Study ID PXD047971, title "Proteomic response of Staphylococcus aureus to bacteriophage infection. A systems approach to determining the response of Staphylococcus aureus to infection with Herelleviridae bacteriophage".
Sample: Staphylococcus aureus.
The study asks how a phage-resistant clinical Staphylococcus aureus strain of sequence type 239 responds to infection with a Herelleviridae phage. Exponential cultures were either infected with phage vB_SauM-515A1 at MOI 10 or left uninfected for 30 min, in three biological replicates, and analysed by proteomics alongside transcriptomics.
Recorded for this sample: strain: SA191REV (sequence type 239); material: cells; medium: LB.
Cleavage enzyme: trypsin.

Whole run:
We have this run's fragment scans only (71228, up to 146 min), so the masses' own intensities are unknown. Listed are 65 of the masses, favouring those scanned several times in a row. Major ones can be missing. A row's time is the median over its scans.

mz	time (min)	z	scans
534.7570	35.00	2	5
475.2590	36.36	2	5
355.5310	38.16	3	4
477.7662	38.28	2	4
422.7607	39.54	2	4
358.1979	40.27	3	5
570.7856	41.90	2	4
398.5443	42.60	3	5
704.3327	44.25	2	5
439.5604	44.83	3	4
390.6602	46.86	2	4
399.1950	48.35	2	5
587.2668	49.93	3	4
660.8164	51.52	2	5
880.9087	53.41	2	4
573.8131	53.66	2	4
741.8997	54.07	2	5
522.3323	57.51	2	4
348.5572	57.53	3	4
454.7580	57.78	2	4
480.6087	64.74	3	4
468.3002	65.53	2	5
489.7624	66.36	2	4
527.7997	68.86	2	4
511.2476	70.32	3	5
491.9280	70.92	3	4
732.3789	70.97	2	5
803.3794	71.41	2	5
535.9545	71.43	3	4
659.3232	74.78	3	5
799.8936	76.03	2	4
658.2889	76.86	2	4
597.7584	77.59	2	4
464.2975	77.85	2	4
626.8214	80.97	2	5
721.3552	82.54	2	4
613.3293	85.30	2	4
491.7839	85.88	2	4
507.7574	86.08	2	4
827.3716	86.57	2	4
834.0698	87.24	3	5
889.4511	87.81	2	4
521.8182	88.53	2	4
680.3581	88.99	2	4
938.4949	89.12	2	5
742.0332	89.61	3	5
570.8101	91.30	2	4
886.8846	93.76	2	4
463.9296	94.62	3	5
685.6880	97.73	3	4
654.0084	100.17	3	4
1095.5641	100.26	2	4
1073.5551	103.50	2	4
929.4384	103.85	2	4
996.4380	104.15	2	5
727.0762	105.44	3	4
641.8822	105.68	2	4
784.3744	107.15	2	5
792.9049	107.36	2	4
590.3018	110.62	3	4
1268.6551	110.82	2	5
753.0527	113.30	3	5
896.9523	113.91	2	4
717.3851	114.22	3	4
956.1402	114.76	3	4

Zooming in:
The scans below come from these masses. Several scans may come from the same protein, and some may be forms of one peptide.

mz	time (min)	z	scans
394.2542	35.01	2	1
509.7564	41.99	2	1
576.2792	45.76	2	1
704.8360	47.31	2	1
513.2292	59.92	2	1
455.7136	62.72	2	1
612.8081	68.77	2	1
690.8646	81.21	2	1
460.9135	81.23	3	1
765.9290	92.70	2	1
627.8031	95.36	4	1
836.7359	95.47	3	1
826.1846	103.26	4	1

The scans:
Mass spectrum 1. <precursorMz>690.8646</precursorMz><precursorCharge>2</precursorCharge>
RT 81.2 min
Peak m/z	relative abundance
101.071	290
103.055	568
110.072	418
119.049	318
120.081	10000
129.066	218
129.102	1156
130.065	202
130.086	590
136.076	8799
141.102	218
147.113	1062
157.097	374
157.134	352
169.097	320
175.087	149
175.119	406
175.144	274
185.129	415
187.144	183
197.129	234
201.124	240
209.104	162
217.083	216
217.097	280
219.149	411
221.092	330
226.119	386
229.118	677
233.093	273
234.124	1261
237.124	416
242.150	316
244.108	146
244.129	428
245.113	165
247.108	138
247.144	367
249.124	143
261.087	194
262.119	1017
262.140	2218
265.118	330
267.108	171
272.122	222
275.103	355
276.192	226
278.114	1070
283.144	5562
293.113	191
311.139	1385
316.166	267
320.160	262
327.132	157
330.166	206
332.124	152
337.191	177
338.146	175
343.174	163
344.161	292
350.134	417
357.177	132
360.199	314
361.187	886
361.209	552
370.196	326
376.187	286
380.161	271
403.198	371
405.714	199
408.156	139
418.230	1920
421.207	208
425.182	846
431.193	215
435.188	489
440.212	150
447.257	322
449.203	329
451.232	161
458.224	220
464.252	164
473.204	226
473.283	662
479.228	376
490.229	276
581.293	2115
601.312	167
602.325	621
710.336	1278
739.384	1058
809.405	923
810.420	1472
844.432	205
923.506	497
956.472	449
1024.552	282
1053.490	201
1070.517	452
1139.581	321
Putative IDs: {"GALDTLAHEIANR": 0.90}
From: Biotin-dependent carboxyltransferase family protein (JX572_03520, A0A898CPU0)
Ions assigned: y1 (175.119), y3 (360.199), y4 (473.283), y5 (602.325), y6 (739.384), y6++ (370.196), y7 (810.420), y7++ (405.714), y8 (923.506), y9 (1024.552), y10 (1139.581), b2 (129.066), b3 (242.150), b4 (357.177), b5 (458.224), y3-NH3 (343.174), y6-H2O++ (361.187), b5-H2O (440.212), a2 (101.071), immonium H (110.072)

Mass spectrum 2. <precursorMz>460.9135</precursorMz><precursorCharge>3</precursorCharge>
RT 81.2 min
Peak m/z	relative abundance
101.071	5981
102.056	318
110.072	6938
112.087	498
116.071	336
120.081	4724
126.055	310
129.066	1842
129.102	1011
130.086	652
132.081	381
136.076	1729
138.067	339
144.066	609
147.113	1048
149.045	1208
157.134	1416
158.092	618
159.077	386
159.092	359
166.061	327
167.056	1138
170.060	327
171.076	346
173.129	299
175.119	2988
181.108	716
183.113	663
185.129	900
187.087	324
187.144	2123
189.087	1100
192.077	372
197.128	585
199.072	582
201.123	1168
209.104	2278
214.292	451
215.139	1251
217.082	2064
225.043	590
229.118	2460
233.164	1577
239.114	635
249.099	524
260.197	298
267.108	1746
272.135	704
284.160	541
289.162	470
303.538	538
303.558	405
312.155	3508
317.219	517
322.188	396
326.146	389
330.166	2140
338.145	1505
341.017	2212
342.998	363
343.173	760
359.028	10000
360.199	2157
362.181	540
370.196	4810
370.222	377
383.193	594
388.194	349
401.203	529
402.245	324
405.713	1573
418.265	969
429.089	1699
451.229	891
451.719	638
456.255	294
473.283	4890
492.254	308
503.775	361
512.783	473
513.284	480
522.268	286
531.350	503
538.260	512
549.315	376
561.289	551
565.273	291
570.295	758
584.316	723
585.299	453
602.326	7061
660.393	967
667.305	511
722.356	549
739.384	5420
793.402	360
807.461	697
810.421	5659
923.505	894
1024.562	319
Same neutral mass as scan 1, in a different charge state and at about the same time. The peaks in common include that scan's y4, y5, y6, y6++, y7, y7++, y8 and y9.
Putative IDs: {"GALDTLAHEIANR": 0.99}
From: Biotin-dependent carboxyltransferase family protein (JX572_03520, A0A898CPU0)
Ions assigned: y1 (175.119), y2 (289.162), y3 (360.199), y4 (473.283), y5 (602.326), y6 (739.384), y6++ (370.196), y7 (810.421), y7++ (405.713), y8 (923.505), y9 (1024.562), y9++ (512.783), y10++ (570.295), b2 (129.066), y1-NH3 (158.092), y2-NH3 (272.135), y3-NH3 (343.173), y4-NH3 (456.255), y5-H2O (584.316), y5-NH3 (585.299), y6-NH3 (722.356), y7-NH3 (793.402), y9-H2O++ (503.775), y10-H2O++ (561.289), a2 (101.071), internal AL-CO (157.134), internal AH-CO (181.108), internal AL (185.129), internal TL-CO (187.144), internal DT-CO (189.087), internal TL-H2O (197.128), internal DT-H2O (199.072), internal LD-CO (201.123), internal AH (209.104), internal TL (215.139), internal DT (217.082), internal LD (229.118), internal HE-CO (239.114), internal HE-H2O (249.099), internal HE (267.108), internal LDT-H2O (312.155), internal LAH (322.188), internal LDT (330.166), internal AHE (338.145), internal ALDT (401.203), internal LAHE (451.229), immonium E (102.056), immonium H (110.072), immonium R-NH3 (112.087), y9++ M+1 (513.284)

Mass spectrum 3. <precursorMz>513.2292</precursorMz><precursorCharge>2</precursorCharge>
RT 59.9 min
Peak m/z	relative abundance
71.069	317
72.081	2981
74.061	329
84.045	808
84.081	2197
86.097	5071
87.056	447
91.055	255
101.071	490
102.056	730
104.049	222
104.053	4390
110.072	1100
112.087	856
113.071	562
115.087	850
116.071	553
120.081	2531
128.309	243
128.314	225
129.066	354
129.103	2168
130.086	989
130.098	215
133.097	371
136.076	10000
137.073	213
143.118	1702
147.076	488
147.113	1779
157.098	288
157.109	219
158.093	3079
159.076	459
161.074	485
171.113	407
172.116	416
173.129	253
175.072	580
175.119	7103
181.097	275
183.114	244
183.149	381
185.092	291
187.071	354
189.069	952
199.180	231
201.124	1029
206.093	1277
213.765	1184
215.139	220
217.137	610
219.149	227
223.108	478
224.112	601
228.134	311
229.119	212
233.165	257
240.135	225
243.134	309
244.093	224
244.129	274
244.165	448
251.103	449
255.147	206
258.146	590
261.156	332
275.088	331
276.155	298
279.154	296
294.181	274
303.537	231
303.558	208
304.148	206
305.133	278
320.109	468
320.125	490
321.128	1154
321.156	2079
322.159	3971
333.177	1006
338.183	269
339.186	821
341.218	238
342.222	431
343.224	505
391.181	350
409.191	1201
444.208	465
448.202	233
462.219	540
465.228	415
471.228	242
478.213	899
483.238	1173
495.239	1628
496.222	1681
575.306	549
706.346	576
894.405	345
Putative IDs: {"MGMMLEGEK": 0.99}
From: Biotin-dependent carboxyltransferase family protein (JX572_03520, A0A898CPU0)
Ions assigned: y1 (147.113), y2 (276.155), y3 (333.177), y4 (462.219), y5 (575.306), y6 (706.346), y8 (894.405), b2 (189.069), b3 (320.109), y1-H2O (129.103), y1-NH3 (130.086), y2-H2O (258.146), y4-H2O (444.208), y5-H2O++ (279.154), a2 (161.074), immonium E-H2O (84.045), immonium K-NH3 (84.081), immonium L/I (86.097), immonium E (102.056), immonium M (104.053)

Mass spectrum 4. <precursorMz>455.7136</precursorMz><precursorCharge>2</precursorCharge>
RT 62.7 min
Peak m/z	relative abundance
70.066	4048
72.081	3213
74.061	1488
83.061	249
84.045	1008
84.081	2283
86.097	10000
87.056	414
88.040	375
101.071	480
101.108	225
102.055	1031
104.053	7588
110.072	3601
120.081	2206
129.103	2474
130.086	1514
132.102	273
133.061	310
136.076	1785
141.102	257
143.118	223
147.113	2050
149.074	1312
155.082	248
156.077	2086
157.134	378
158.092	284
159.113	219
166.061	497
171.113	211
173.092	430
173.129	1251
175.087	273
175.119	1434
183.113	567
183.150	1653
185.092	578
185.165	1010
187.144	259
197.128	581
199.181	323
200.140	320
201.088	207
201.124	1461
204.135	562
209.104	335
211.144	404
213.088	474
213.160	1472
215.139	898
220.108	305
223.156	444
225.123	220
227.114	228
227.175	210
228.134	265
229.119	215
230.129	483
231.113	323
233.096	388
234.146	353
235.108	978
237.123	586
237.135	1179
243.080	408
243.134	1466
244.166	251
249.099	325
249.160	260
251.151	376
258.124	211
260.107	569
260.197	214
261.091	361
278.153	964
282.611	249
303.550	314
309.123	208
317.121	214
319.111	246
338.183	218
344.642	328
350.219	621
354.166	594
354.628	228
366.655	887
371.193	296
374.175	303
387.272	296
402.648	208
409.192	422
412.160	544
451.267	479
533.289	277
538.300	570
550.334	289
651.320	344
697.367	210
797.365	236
Putative IDs: {"MQLEMMK": 0.85, "other": 0.15}
From: Biotin-dependent carboxyltransferase family protein (JX572_03520, A0A898CPU0)
Ions assigned: y1 (147.113), y2 (278.153), y3 (409.192), y5 (651.320), b2 (260.107), y1-H2O (129.103), y1-NH3 (130.086), b2-NH3 (243.080), internal QLE (371.193), internal LEM (374.175), immonium E-H2O (84.045), immonium K-NH3 (84.081), immonium L/I (86.097), immonium Q (101.071), immonium K (101.108), immonium E (102.055), immonium M (104.053)

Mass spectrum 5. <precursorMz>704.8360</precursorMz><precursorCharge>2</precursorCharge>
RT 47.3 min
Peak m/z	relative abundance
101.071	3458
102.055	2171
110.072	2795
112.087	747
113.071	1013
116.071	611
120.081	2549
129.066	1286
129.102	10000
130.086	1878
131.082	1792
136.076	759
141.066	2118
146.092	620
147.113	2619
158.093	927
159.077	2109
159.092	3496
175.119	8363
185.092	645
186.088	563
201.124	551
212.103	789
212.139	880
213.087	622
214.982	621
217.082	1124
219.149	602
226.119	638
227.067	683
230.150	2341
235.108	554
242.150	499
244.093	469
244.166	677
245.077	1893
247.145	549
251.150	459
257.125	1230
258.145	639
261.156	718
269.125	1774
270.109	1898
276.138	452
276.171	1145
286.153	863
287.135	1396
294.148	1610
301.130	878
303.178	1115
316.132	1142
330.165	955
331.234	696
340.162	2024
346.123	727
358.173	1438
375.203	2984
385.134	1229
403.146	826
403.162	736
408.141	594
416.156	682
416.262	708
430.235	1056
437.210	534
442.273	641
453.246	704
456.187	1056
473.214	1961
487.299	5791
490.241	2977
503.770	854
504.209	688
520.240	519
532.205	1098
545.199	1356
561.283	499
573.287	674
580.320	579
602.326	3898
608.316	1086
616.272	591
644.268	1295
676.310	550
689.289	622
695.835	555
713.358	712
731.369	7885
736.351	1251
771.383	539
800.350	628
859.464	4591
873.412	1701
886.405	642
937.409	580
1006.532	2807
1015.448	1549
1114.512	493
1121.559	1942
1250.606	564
Putative IDs: {"GTEDFKEDAIQR": 0.99}
From: Biotin-dependent carboxyltransferase family protein (JX572_03520, A0A898CPU0)
Ions assigned: y1 (175.119), y2 (303.178), y3 (416.262), y4 (487.299), y5 (602.326), y6 (731.369), y7 (859.464), y7++ (430.235), y8 (1006.532), y8++ (503.770), y9 (1121.559), y9++ (561.283), y10 (1250.606), b2 (159.077), b4 (403.146), y1-NH3 (158.093), y2-NH3 (286.153), y6-H2O (713.358), b2-H2O (141.066), b3-H2O (270.109), b4-H2O (385.134), b5-H2O (532.205), a2 (131.082), precursor-H2O++ (695.835), internal TED (346.123), internal EDFK (520.240), immonium Q (101.071), immonium E (102.055), immonium R-NH3 (112.087), immonium F (120.081)

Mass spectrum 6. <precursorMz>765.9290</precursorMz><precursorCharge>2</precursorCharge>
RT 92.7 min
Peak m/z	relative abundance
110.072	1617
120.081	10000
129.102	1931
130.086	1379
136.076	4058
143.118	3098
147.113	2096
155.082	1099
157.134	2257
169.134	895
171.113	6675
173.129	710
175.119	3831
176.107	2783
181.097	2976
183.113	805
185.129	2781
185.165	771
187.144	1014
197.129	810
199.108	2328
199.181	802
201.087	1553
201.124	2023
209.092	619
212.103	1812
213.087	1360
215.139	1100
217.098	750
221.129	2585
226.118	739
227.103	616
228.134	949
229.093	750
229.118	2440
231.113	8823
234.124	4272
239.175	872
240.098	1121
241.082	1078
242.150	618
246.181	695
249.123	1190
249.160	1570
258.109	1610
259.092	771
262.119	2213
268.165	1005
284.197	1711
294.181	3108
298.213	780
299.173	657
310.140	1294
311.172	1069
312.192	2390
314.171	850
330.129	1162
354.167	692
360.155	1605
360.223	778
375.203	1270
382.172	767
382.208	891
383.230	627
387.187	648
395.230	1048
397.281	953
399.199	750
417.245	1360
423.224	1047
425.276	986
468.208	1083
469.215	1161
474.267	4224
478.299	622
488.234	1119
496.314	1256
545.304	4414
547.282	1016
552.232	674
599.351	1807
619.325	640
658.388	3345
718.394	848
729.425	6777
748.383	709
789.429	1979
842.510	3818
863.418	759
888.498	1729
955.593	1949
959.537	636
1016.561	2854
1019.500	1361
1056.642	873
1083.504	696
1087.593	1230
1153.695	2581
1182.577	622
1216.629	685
Putative IDs: {"FTEPTLIALAGGNVK": 0.99}
From: Biotin-dependent carboxyltransferase family protein (JX572_03520, A0A898CPU0)
Ions assigned: y1 (147.113), y2 (246.181), y3 (360.223), y4 (417.245), y5 (474.267), y6 (545.304), y7 (658.388), y8 (729.425), y9 (842.510), y10 (955.593), y10++ (478.299), y11 (1056.642), y12 (1153.695), b2 (249.123), y1-H2O (129.102), y1-NH3 (130.086), b2-H2O (231.113), b3-H2O (360.155), a2 (221.129), internal GGN (229.093), internal LAG (242.150), internal PTL-H2O (294.181), internal LIA (298.213), internal LAGG (299.173), internal PTL (312.192), internal PTLI (425.276), internal PTLIA (496.314), immonium F (120.081)
Another precursor seems to contribute: IAEEAGAVAVMALER [z=2] - y1 (175.119), b2 (185.129), b3 (314.171), y5 (619.325), y6 (718.394), y7 (789.429), y8 (888.498), y9 (959.537), y10 (1016.561), y11 (1087.593), y12 (1216.629)

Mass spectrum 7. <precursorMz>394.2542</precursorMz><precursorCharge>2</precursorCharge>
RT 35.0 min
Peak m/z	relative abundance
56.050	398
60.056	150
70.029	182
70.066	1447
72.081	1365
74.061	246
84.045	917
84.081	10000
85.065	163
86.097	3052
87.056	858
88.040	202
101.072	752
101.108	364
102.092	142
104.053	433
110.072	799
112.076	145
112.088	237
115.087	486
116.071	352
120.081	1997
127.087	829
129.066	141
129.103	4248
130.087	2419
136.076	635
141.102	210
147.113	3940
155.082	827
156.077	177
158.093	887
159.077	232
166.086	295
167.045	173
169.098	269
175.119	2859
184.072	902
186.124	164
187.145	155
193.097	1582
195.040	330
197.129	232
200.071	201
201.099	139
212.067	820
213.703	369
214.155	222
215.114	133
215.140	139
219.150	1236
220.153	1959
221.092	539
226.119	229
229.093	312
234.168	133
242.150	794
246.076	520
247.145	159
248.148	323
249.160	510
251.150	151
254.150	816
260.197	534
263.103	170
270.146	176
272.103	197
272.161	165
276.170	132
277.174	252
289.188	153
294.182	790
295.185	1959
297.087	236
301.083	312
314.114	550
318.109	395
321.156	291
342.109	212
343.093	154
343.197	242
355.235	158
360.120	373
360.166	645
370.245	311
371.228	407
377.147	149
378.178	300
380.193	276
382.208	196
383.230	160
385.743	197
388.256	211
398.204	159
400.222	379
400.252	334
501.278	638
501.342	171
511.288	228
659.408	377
Putative IDs: {"KGTIQIK": 0.99}
From: Biotin-dependent carboxyltransferase family protein (JX572_03520, A0A898CPU0)
Ions assigned: y1 (147.113), y2 (260.197), y3 (388.256), y4 (501.342), y6 (659.408), b2 (186.124), b4 (400.252), y1-H2O (129.103), y1-NH3 (130.087), y3-H2O (370.245), y3-NH3 (371.228), b2-NH3 (169.098), b3-NH3 (270.146), b4-NH3 (383.230), b5-NH3 (511.288), a1 (101.108), precursor-NH3++ (385.743), immonium T (74.061), immonium Q-NH3 (84.045), immonium K-NH3 (84.081), immonium L/I (86.097), immonium Q (101.072)

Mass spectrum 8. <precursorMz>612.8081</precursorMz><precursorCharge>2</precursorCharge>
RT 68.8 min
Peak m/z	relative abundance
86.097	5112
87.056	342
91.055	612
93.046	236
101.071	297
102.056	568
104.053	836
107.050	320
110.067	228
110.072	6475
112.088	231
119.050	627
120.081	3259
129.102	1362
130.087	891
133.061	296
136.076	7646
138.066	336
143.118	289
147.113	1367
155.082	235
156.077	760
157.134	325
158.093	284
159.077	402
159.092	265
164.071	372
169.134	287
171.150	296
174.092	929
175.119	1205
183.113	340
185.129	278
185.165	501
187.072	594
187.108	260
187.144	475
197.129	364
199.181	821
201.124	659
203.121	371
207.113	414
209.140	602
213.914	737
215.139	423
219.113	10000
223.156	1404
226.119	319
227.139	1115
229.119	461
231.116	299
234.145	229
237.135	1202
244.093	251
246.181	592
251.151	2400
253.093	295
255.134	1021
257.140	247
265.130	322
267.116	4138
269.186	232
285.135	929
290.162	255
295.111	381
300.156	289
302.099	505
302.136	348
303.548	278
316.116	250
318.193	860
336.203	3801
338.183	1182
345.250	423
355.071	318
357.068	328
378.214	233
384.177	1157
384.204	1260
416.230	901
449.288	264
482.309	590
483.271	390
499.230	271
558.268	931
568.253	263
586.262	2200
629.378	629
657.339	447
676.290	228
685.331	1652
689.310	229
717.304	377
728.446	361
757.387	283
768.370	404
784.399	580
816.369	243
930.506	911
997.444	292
Putative IDs: {"YMSDVFHVVK": 0.90}
From: Biotin-dependent carboxyltransferase family protein (JX572_03520, A0A898CPU0)
Ions assigned: y1 (147.113), y2 (246.181), y3 (345.250), y4 (482.309), y5 (629.378), y6 (728.446), y8 (930.506), b2 (295.111), y1-H2O (129.102), y1-NH3 (130.087), a2 (267.116), internal SDV (302.136), internal HVV (336.203), internal VFH (384.204), internal VFHV (483.271), internal DVFH (499.230), immonium M (104.053), immonium H (110.072), immonium F (120.081), immonium Y (136.076)

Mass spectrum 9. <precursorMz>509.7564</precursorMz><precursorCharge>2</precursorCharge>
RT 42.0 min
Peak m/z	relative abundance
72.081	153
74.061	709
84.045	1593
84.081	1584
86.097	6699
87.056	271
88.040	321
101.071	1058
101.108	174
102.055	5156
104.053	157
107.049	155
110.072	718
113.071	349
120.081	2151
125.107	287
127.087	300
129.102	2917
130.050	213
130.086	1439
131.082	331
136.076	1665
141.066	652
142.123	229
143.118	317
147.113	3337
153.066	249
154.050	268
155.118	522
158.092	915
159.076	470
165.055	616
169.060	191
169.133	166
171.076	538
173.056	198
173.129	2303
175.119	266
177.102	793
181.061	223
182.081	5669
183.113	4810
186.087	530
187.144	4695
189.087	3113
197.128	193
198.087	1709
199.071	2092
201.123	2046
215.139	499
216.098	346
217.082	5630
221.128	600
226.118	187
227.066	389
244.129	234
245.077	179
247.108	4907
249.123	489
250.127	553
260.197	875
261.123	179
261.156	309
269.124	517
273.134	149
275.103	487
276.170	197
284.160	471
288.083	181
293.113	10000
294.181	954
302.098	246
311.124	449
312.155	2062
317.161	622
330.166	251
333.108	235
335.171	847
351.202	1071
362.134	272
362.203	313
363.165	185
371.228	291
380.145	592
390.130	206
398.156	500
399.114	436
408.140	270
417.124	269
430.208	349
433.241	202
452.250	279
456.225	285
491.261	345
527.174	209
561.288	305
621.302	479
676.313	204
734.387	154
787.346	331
Putative IDs: {"TLQDGDEIK": 0.99}
From: Biotin-dependent carboxyltransferase family protein (JX572_03520, A0A898CPU0)
Ions assigned: y1 (147.113), y2 (260.197), y5 (561.288), y6 (676.313), b2 (215.139), y1-H2O (129.102), y1-NH3 (130.086), y3-H2O (371.228), y7-NH3 (787.346), b2-H2O (197.128), a1 (74.061), a2 (187.144), immonium E-H2O (84.045), immonium K-NH3 (84.081), immonium L/I (86.097), immonium D (88.040), immonium Q (101.071), immonium K (101.108), immonium E (102.055)

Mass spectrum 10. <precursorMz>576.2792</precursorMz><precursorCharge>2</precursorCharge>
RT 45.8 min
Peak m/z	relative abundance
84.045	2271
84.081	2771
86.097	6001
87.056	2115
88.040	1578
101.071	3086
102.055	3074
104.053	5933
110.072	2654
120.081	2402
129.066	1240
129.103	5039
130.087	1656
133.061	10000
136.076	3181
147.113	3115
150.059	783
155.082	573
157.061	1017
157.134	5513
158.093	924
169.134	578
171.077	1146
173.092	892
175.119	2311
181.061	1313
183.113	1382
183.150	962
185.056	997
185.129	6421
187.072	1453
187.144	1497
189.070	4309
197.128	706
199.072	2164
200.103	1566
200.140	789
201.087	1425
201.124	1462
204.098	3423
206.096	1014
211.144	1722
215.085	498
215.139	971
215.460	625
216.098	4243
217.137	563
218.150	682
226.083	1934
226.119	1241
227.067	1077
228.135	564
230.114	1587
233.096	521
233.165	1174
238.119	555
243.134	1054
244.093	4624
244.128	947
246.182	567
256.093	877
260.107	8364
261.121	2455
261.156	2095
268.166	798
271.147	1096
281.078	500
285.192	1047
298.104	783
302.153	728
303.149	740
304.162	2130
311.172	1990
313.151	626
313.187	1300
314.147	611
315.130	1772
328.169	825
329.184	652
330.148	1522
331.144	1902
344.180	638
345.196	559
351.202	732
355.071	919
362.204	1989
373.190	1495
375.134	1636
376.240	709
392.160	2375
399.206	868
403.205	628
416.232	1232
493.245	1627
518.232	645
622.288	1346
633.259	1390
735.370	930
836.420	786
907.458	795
Putative IDs: {"NEATLEMTNK with an M+1 precursor": 0.90}
From: Biotin-dependent carboxyltransferase family protein (JX572_03520, A0A898CPU0)
Ions assigned: y1 (147.113), y2 (261.156), y3 (362.204), y4 (493.245), y5 (622.288), y6 (735.370), y7 (836.420), y8 (907.458), b2 (244.093), b3 (315.130), y1-H2O (129.103), y1-NH3 (130.087), y2-NH3 (244.128), b2-H2O (226.083), b2-NH3 (227.067), b3-NH3 (298.104), a1 (87.056), a2 (216.098), internal TLE (344.180), immonium E-H2O (84.045), immonium K-NH3 (84.081), immonium L/I (86.097), immonium E (102.055), immonium M (104.053)

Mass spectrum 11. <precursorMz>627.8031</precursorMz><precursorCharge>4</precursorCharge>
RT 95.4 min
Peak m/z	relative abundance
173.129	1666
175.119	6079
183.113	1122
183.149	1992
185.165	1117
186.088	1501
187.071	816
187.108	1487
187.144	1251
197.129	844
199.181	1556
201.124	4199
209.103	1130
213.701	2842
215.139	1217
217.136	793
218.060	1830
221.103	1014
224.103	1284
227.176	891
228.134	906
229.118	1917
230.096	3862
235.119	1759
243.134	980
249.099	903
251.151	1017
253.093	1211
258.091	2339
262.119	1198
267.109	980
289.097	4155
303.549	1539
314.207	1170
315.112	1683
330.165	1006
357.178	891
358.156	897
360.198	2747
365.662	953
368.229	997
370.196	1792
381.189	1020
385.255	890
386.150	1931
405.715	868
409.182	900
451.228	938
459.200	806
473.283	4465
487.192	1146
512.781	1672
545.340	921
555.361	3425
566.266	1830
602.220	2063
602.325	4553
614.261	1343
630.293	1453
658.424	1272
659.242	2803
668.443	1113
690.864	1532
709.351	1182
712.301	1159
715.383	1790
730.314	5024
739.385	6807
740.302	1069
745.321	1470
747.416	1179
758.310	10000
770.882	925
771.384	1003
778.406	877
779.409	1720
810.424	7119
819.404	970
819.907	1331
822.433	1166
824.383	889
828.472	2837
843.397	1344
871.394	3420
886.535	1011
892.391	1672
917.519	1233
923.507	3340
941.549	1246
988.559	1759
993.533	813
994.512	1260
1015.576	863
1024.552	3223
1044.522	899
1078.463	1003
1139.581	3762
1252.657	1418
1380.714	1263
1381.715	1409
Against scan 2, the neutral mass is about 1127.46 Da heavier. Shared peaks include that scan's y5, y6, y6++, y7, y7++, y8, y9 and y9++.
Putative IDs: {"GYEHDGVIPC[Carbamidomethyl]GALDTLAHEIANR": 0.99}
From: Biotin-dependent carboxyltransferase family protein (JX572_03520, A0A898CPU0)
Ions assigned: y1 (175.119), y3 (360.198), y4 (473.283), y5 (602.325), y6 (739.385), y6++ (370.196), y7 (810.424), y7++ (405.715), y8 (923.507), y9 (1024.552), y9++ (512.781), y10 (1139.581), y11 (1252.657), y13 (1380.714), y13++ (690.864), y14++ (770.882), y15++ (819.404), b4 (487.192), b5 (602.220), b6 (659.242), b7 (758.310), b8 (871.394), b7-H2O (740.302), a4 (459.200), a7 (730.314), a8 (843.397), internal C[Carbamidomethyl]GA (289.097), internal PC[Carbamidomethyl]G (315.112), internal LDT (330.165), internal GALD (357.178), internal PC[Carbamidomethyl]GA (386.150), internal HDGV (409.182), internal LAHE (451.228), internal PC[Carbamidomethyl]GALD (614.261), y14++ M+1 (771.384), y15++ M+1 (819.907), y13 M+1 (1381.715)

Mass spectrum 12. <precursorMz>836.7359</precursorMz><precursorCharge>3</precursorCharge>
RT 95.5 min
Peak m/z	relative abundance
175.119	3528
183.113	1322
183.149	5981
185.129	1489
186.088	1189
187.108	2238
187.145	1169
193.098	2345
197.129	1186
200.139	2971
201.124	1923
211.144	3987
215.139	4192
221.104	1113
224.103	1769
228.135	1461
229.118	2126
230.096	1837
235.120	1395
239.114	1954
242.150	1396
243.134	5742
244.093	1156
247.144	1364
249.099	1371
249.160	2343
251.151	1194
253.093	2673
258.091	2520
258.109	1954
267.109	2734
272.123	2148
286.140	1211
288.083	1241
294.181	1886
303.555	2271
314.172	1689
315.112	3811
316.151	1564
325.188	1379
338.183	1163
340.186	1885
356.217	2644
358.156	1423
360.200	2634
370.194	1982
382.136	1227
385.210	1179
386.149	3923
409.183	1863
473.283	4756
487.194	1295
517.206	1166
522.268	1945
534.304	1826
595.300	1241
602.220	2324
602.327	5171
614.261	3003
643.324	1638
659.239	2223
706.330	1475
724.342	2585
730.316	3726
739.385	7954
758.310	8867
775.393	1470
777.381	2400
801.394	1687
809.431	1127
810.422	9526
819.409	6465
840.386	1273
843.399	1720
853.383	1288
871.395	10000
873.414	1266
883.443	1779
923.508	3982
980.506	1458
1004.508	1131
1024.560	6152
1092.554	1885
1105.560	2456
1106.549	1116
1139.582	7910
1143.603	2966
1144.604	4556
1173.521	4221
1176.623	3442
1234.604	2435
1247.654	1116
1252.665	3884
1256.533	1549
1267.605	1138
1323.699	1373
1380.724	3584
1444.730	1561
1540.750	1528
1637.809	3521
Same neutral mass as scan 11, in a different charge state and at about the same time. The peaks in common include scan 11's y6++, y7, y8, y9, y10, y11, y13 and y15++.
Putative IDs: {"GYEHDGVIPC[Carbamidomethyl]GALDTLAHEIANR": 0.99}
From: Biotin-dependent carboxyltransferase family protein (JX572_03520, A0A898CPU0)
Ions assigned: y1 (175.119), y3 (360.200), y4 (473.283), y5 (602.327), y6 (739.385), y6++ (370.194), y7 (810.422), y8 (923.508), y9 (1024.560), y10 (1139.582), y11 (1252.665), y12 (1323.699), y13 (1380.724), y14 (1540.750), y15 (1637.809), y15++ (819.409), b4 (487.194), b5 (602.220), b6 (659.239), b7 (758.310), b8 (871.395), b12 (1256.533), b8-H2O (853.383), a2 (193.098), a7 (730.316), a8 (843.399), internal GAL (242.150), internal DGV (272.123), internal EIA (314.172), internal PC[Carbamidomethyl]G (315.112), internal EHD (382.136), internal DGVI (385.210), internal PC[Carbamidomethyl]GA (386.149), internal HDGV (409.183), internal PC[Carbamidomethyl]GALD (614.261)

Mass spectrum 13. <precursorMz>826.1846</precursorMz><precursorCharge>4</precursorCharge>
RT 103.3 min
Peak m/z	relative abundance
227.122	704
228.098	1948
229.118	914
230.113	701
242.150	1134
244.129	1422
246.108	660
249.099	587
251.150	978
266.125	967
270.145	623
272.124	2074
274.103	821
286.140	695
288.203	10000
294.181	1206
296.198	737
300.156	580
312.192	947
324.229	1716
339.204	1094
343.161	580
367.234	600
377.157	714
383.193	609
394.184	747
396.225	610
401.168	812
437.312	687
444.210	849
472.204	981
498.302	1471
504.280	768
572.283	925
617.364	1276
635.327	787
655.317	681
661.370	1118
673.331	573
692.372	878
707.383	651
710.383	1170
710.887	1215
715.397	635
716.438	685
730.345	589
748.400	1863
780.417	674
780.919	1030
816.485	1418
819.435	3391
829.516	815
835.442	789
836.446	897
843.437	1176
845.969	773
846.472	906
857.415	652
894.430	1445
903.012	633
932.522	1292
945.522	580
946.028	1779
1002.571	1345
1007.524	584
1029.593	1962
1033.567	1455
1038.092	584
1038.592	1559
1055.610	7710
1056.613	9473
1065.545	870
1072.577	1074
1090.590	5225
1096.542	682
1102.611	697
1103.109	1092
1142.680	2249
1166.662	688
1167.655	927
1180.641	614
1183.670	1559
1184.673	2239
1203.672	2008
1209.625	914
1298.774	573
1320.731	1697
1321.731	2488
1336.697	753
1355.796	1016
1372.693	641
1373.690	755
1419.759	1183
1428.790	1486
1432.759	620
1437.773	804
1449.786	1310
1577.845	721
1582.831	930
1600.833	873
Putative IDs: {"DGTPIILLNDHYTLGSYPQIGTIASYHLTK": 0.90}
From: Biotin-dependent carboxyltransferase family protein (JX572_03520, A0A898CPU0)
Ions assigned: y4 (498.302), y5 (661.370), y6 (748.400), y7 (819.435), y8 (932.522), y9 (1033.567), y10 (1090.590), y11 (1203.672), y13 (1428.790), b3 (274.103), y10-H2O (1072.577), a3 (246.108)
Another precursor seems to contribute: ATAIGIPVVAHLGLTPQSVGVMGYK [z=3] - b3 (244.129), y10 (1065.545), y13 (1336.697), y14 (1449.786)

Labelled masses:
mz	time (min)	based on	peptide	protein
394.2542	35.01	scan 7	KGTIQIK	Biotin-dependent carboxyltransferase family protein (A0A898CPU0)
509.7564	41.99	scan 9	TLQDGDEIK	Biotin-dependent carboxyltransferase family protein (A0A898CPU0)
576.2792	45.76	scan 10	NEATLEMTNK with an M+1 precursor	Biotin-dependent carboxyltransferase family protein (A0A898CPU0)
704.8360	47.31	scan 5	GTEDFKEDAIQR	Biotin-dependent carboxyltransferase family protein (A0A898CPU0)
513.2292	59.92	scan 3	MGMMLEGEK	Biotin-dependent carboxyltransferase family protein (A0A898CPU0)
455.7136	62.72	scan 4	MQLEMMK	Biotin-dependent carboxyltransferase family protein (A0A898CPU0)
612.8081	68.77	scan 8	YMSDVFHVVK	Biotin-dependent carboxyltransferase family protein (A0A898CPU0)
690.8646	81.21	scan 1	GALDTLAHEIANR	Biotin-dependent carboxyltransferase family protein (A0A898CPU0)
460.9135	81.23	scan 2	GALDTLAHEIANR	Biotin-dependent carboxyltransferase family protein (A0A898CPU0)
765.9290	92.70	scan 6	FTEPTLIALAGGNVK	Biotin-dependent carboxyltransferase family protein (A0A898CPU0)
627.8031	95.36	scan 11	GYEHDGVIPC[Carbamidomethyl]GALDTLAHEIANR	Biotin-dependent carboxyltransferase family protein (A0A898CPU0)
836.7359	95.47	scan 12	GYEHDGVIPC[Carbamidomethyl]GALDTLAHEIANR	Biotin-dependent carboxyltransferase family protein (A0A898CPU0)
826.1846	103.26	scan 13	DGTPIILLNDHYTLGSYPQIGTIASYHLTK	Biotin-dependent carboxyltransferase family protein (A0A898CPU0)

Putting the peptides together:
- Scans 1, 2, 3, 4, 5, 6, 7, 8, 9, 10, 11, 12 and 13: 11 peptides of Biotin-dependent carboxyltransferase family protein (JX572_03520, A0A898CPU0). These scans cover residues 21-43, 50-59, 65-79, 144-152, 187-196, 199-210, 225-233, 249-255, 257-286 and 328-334 of its 334 residues.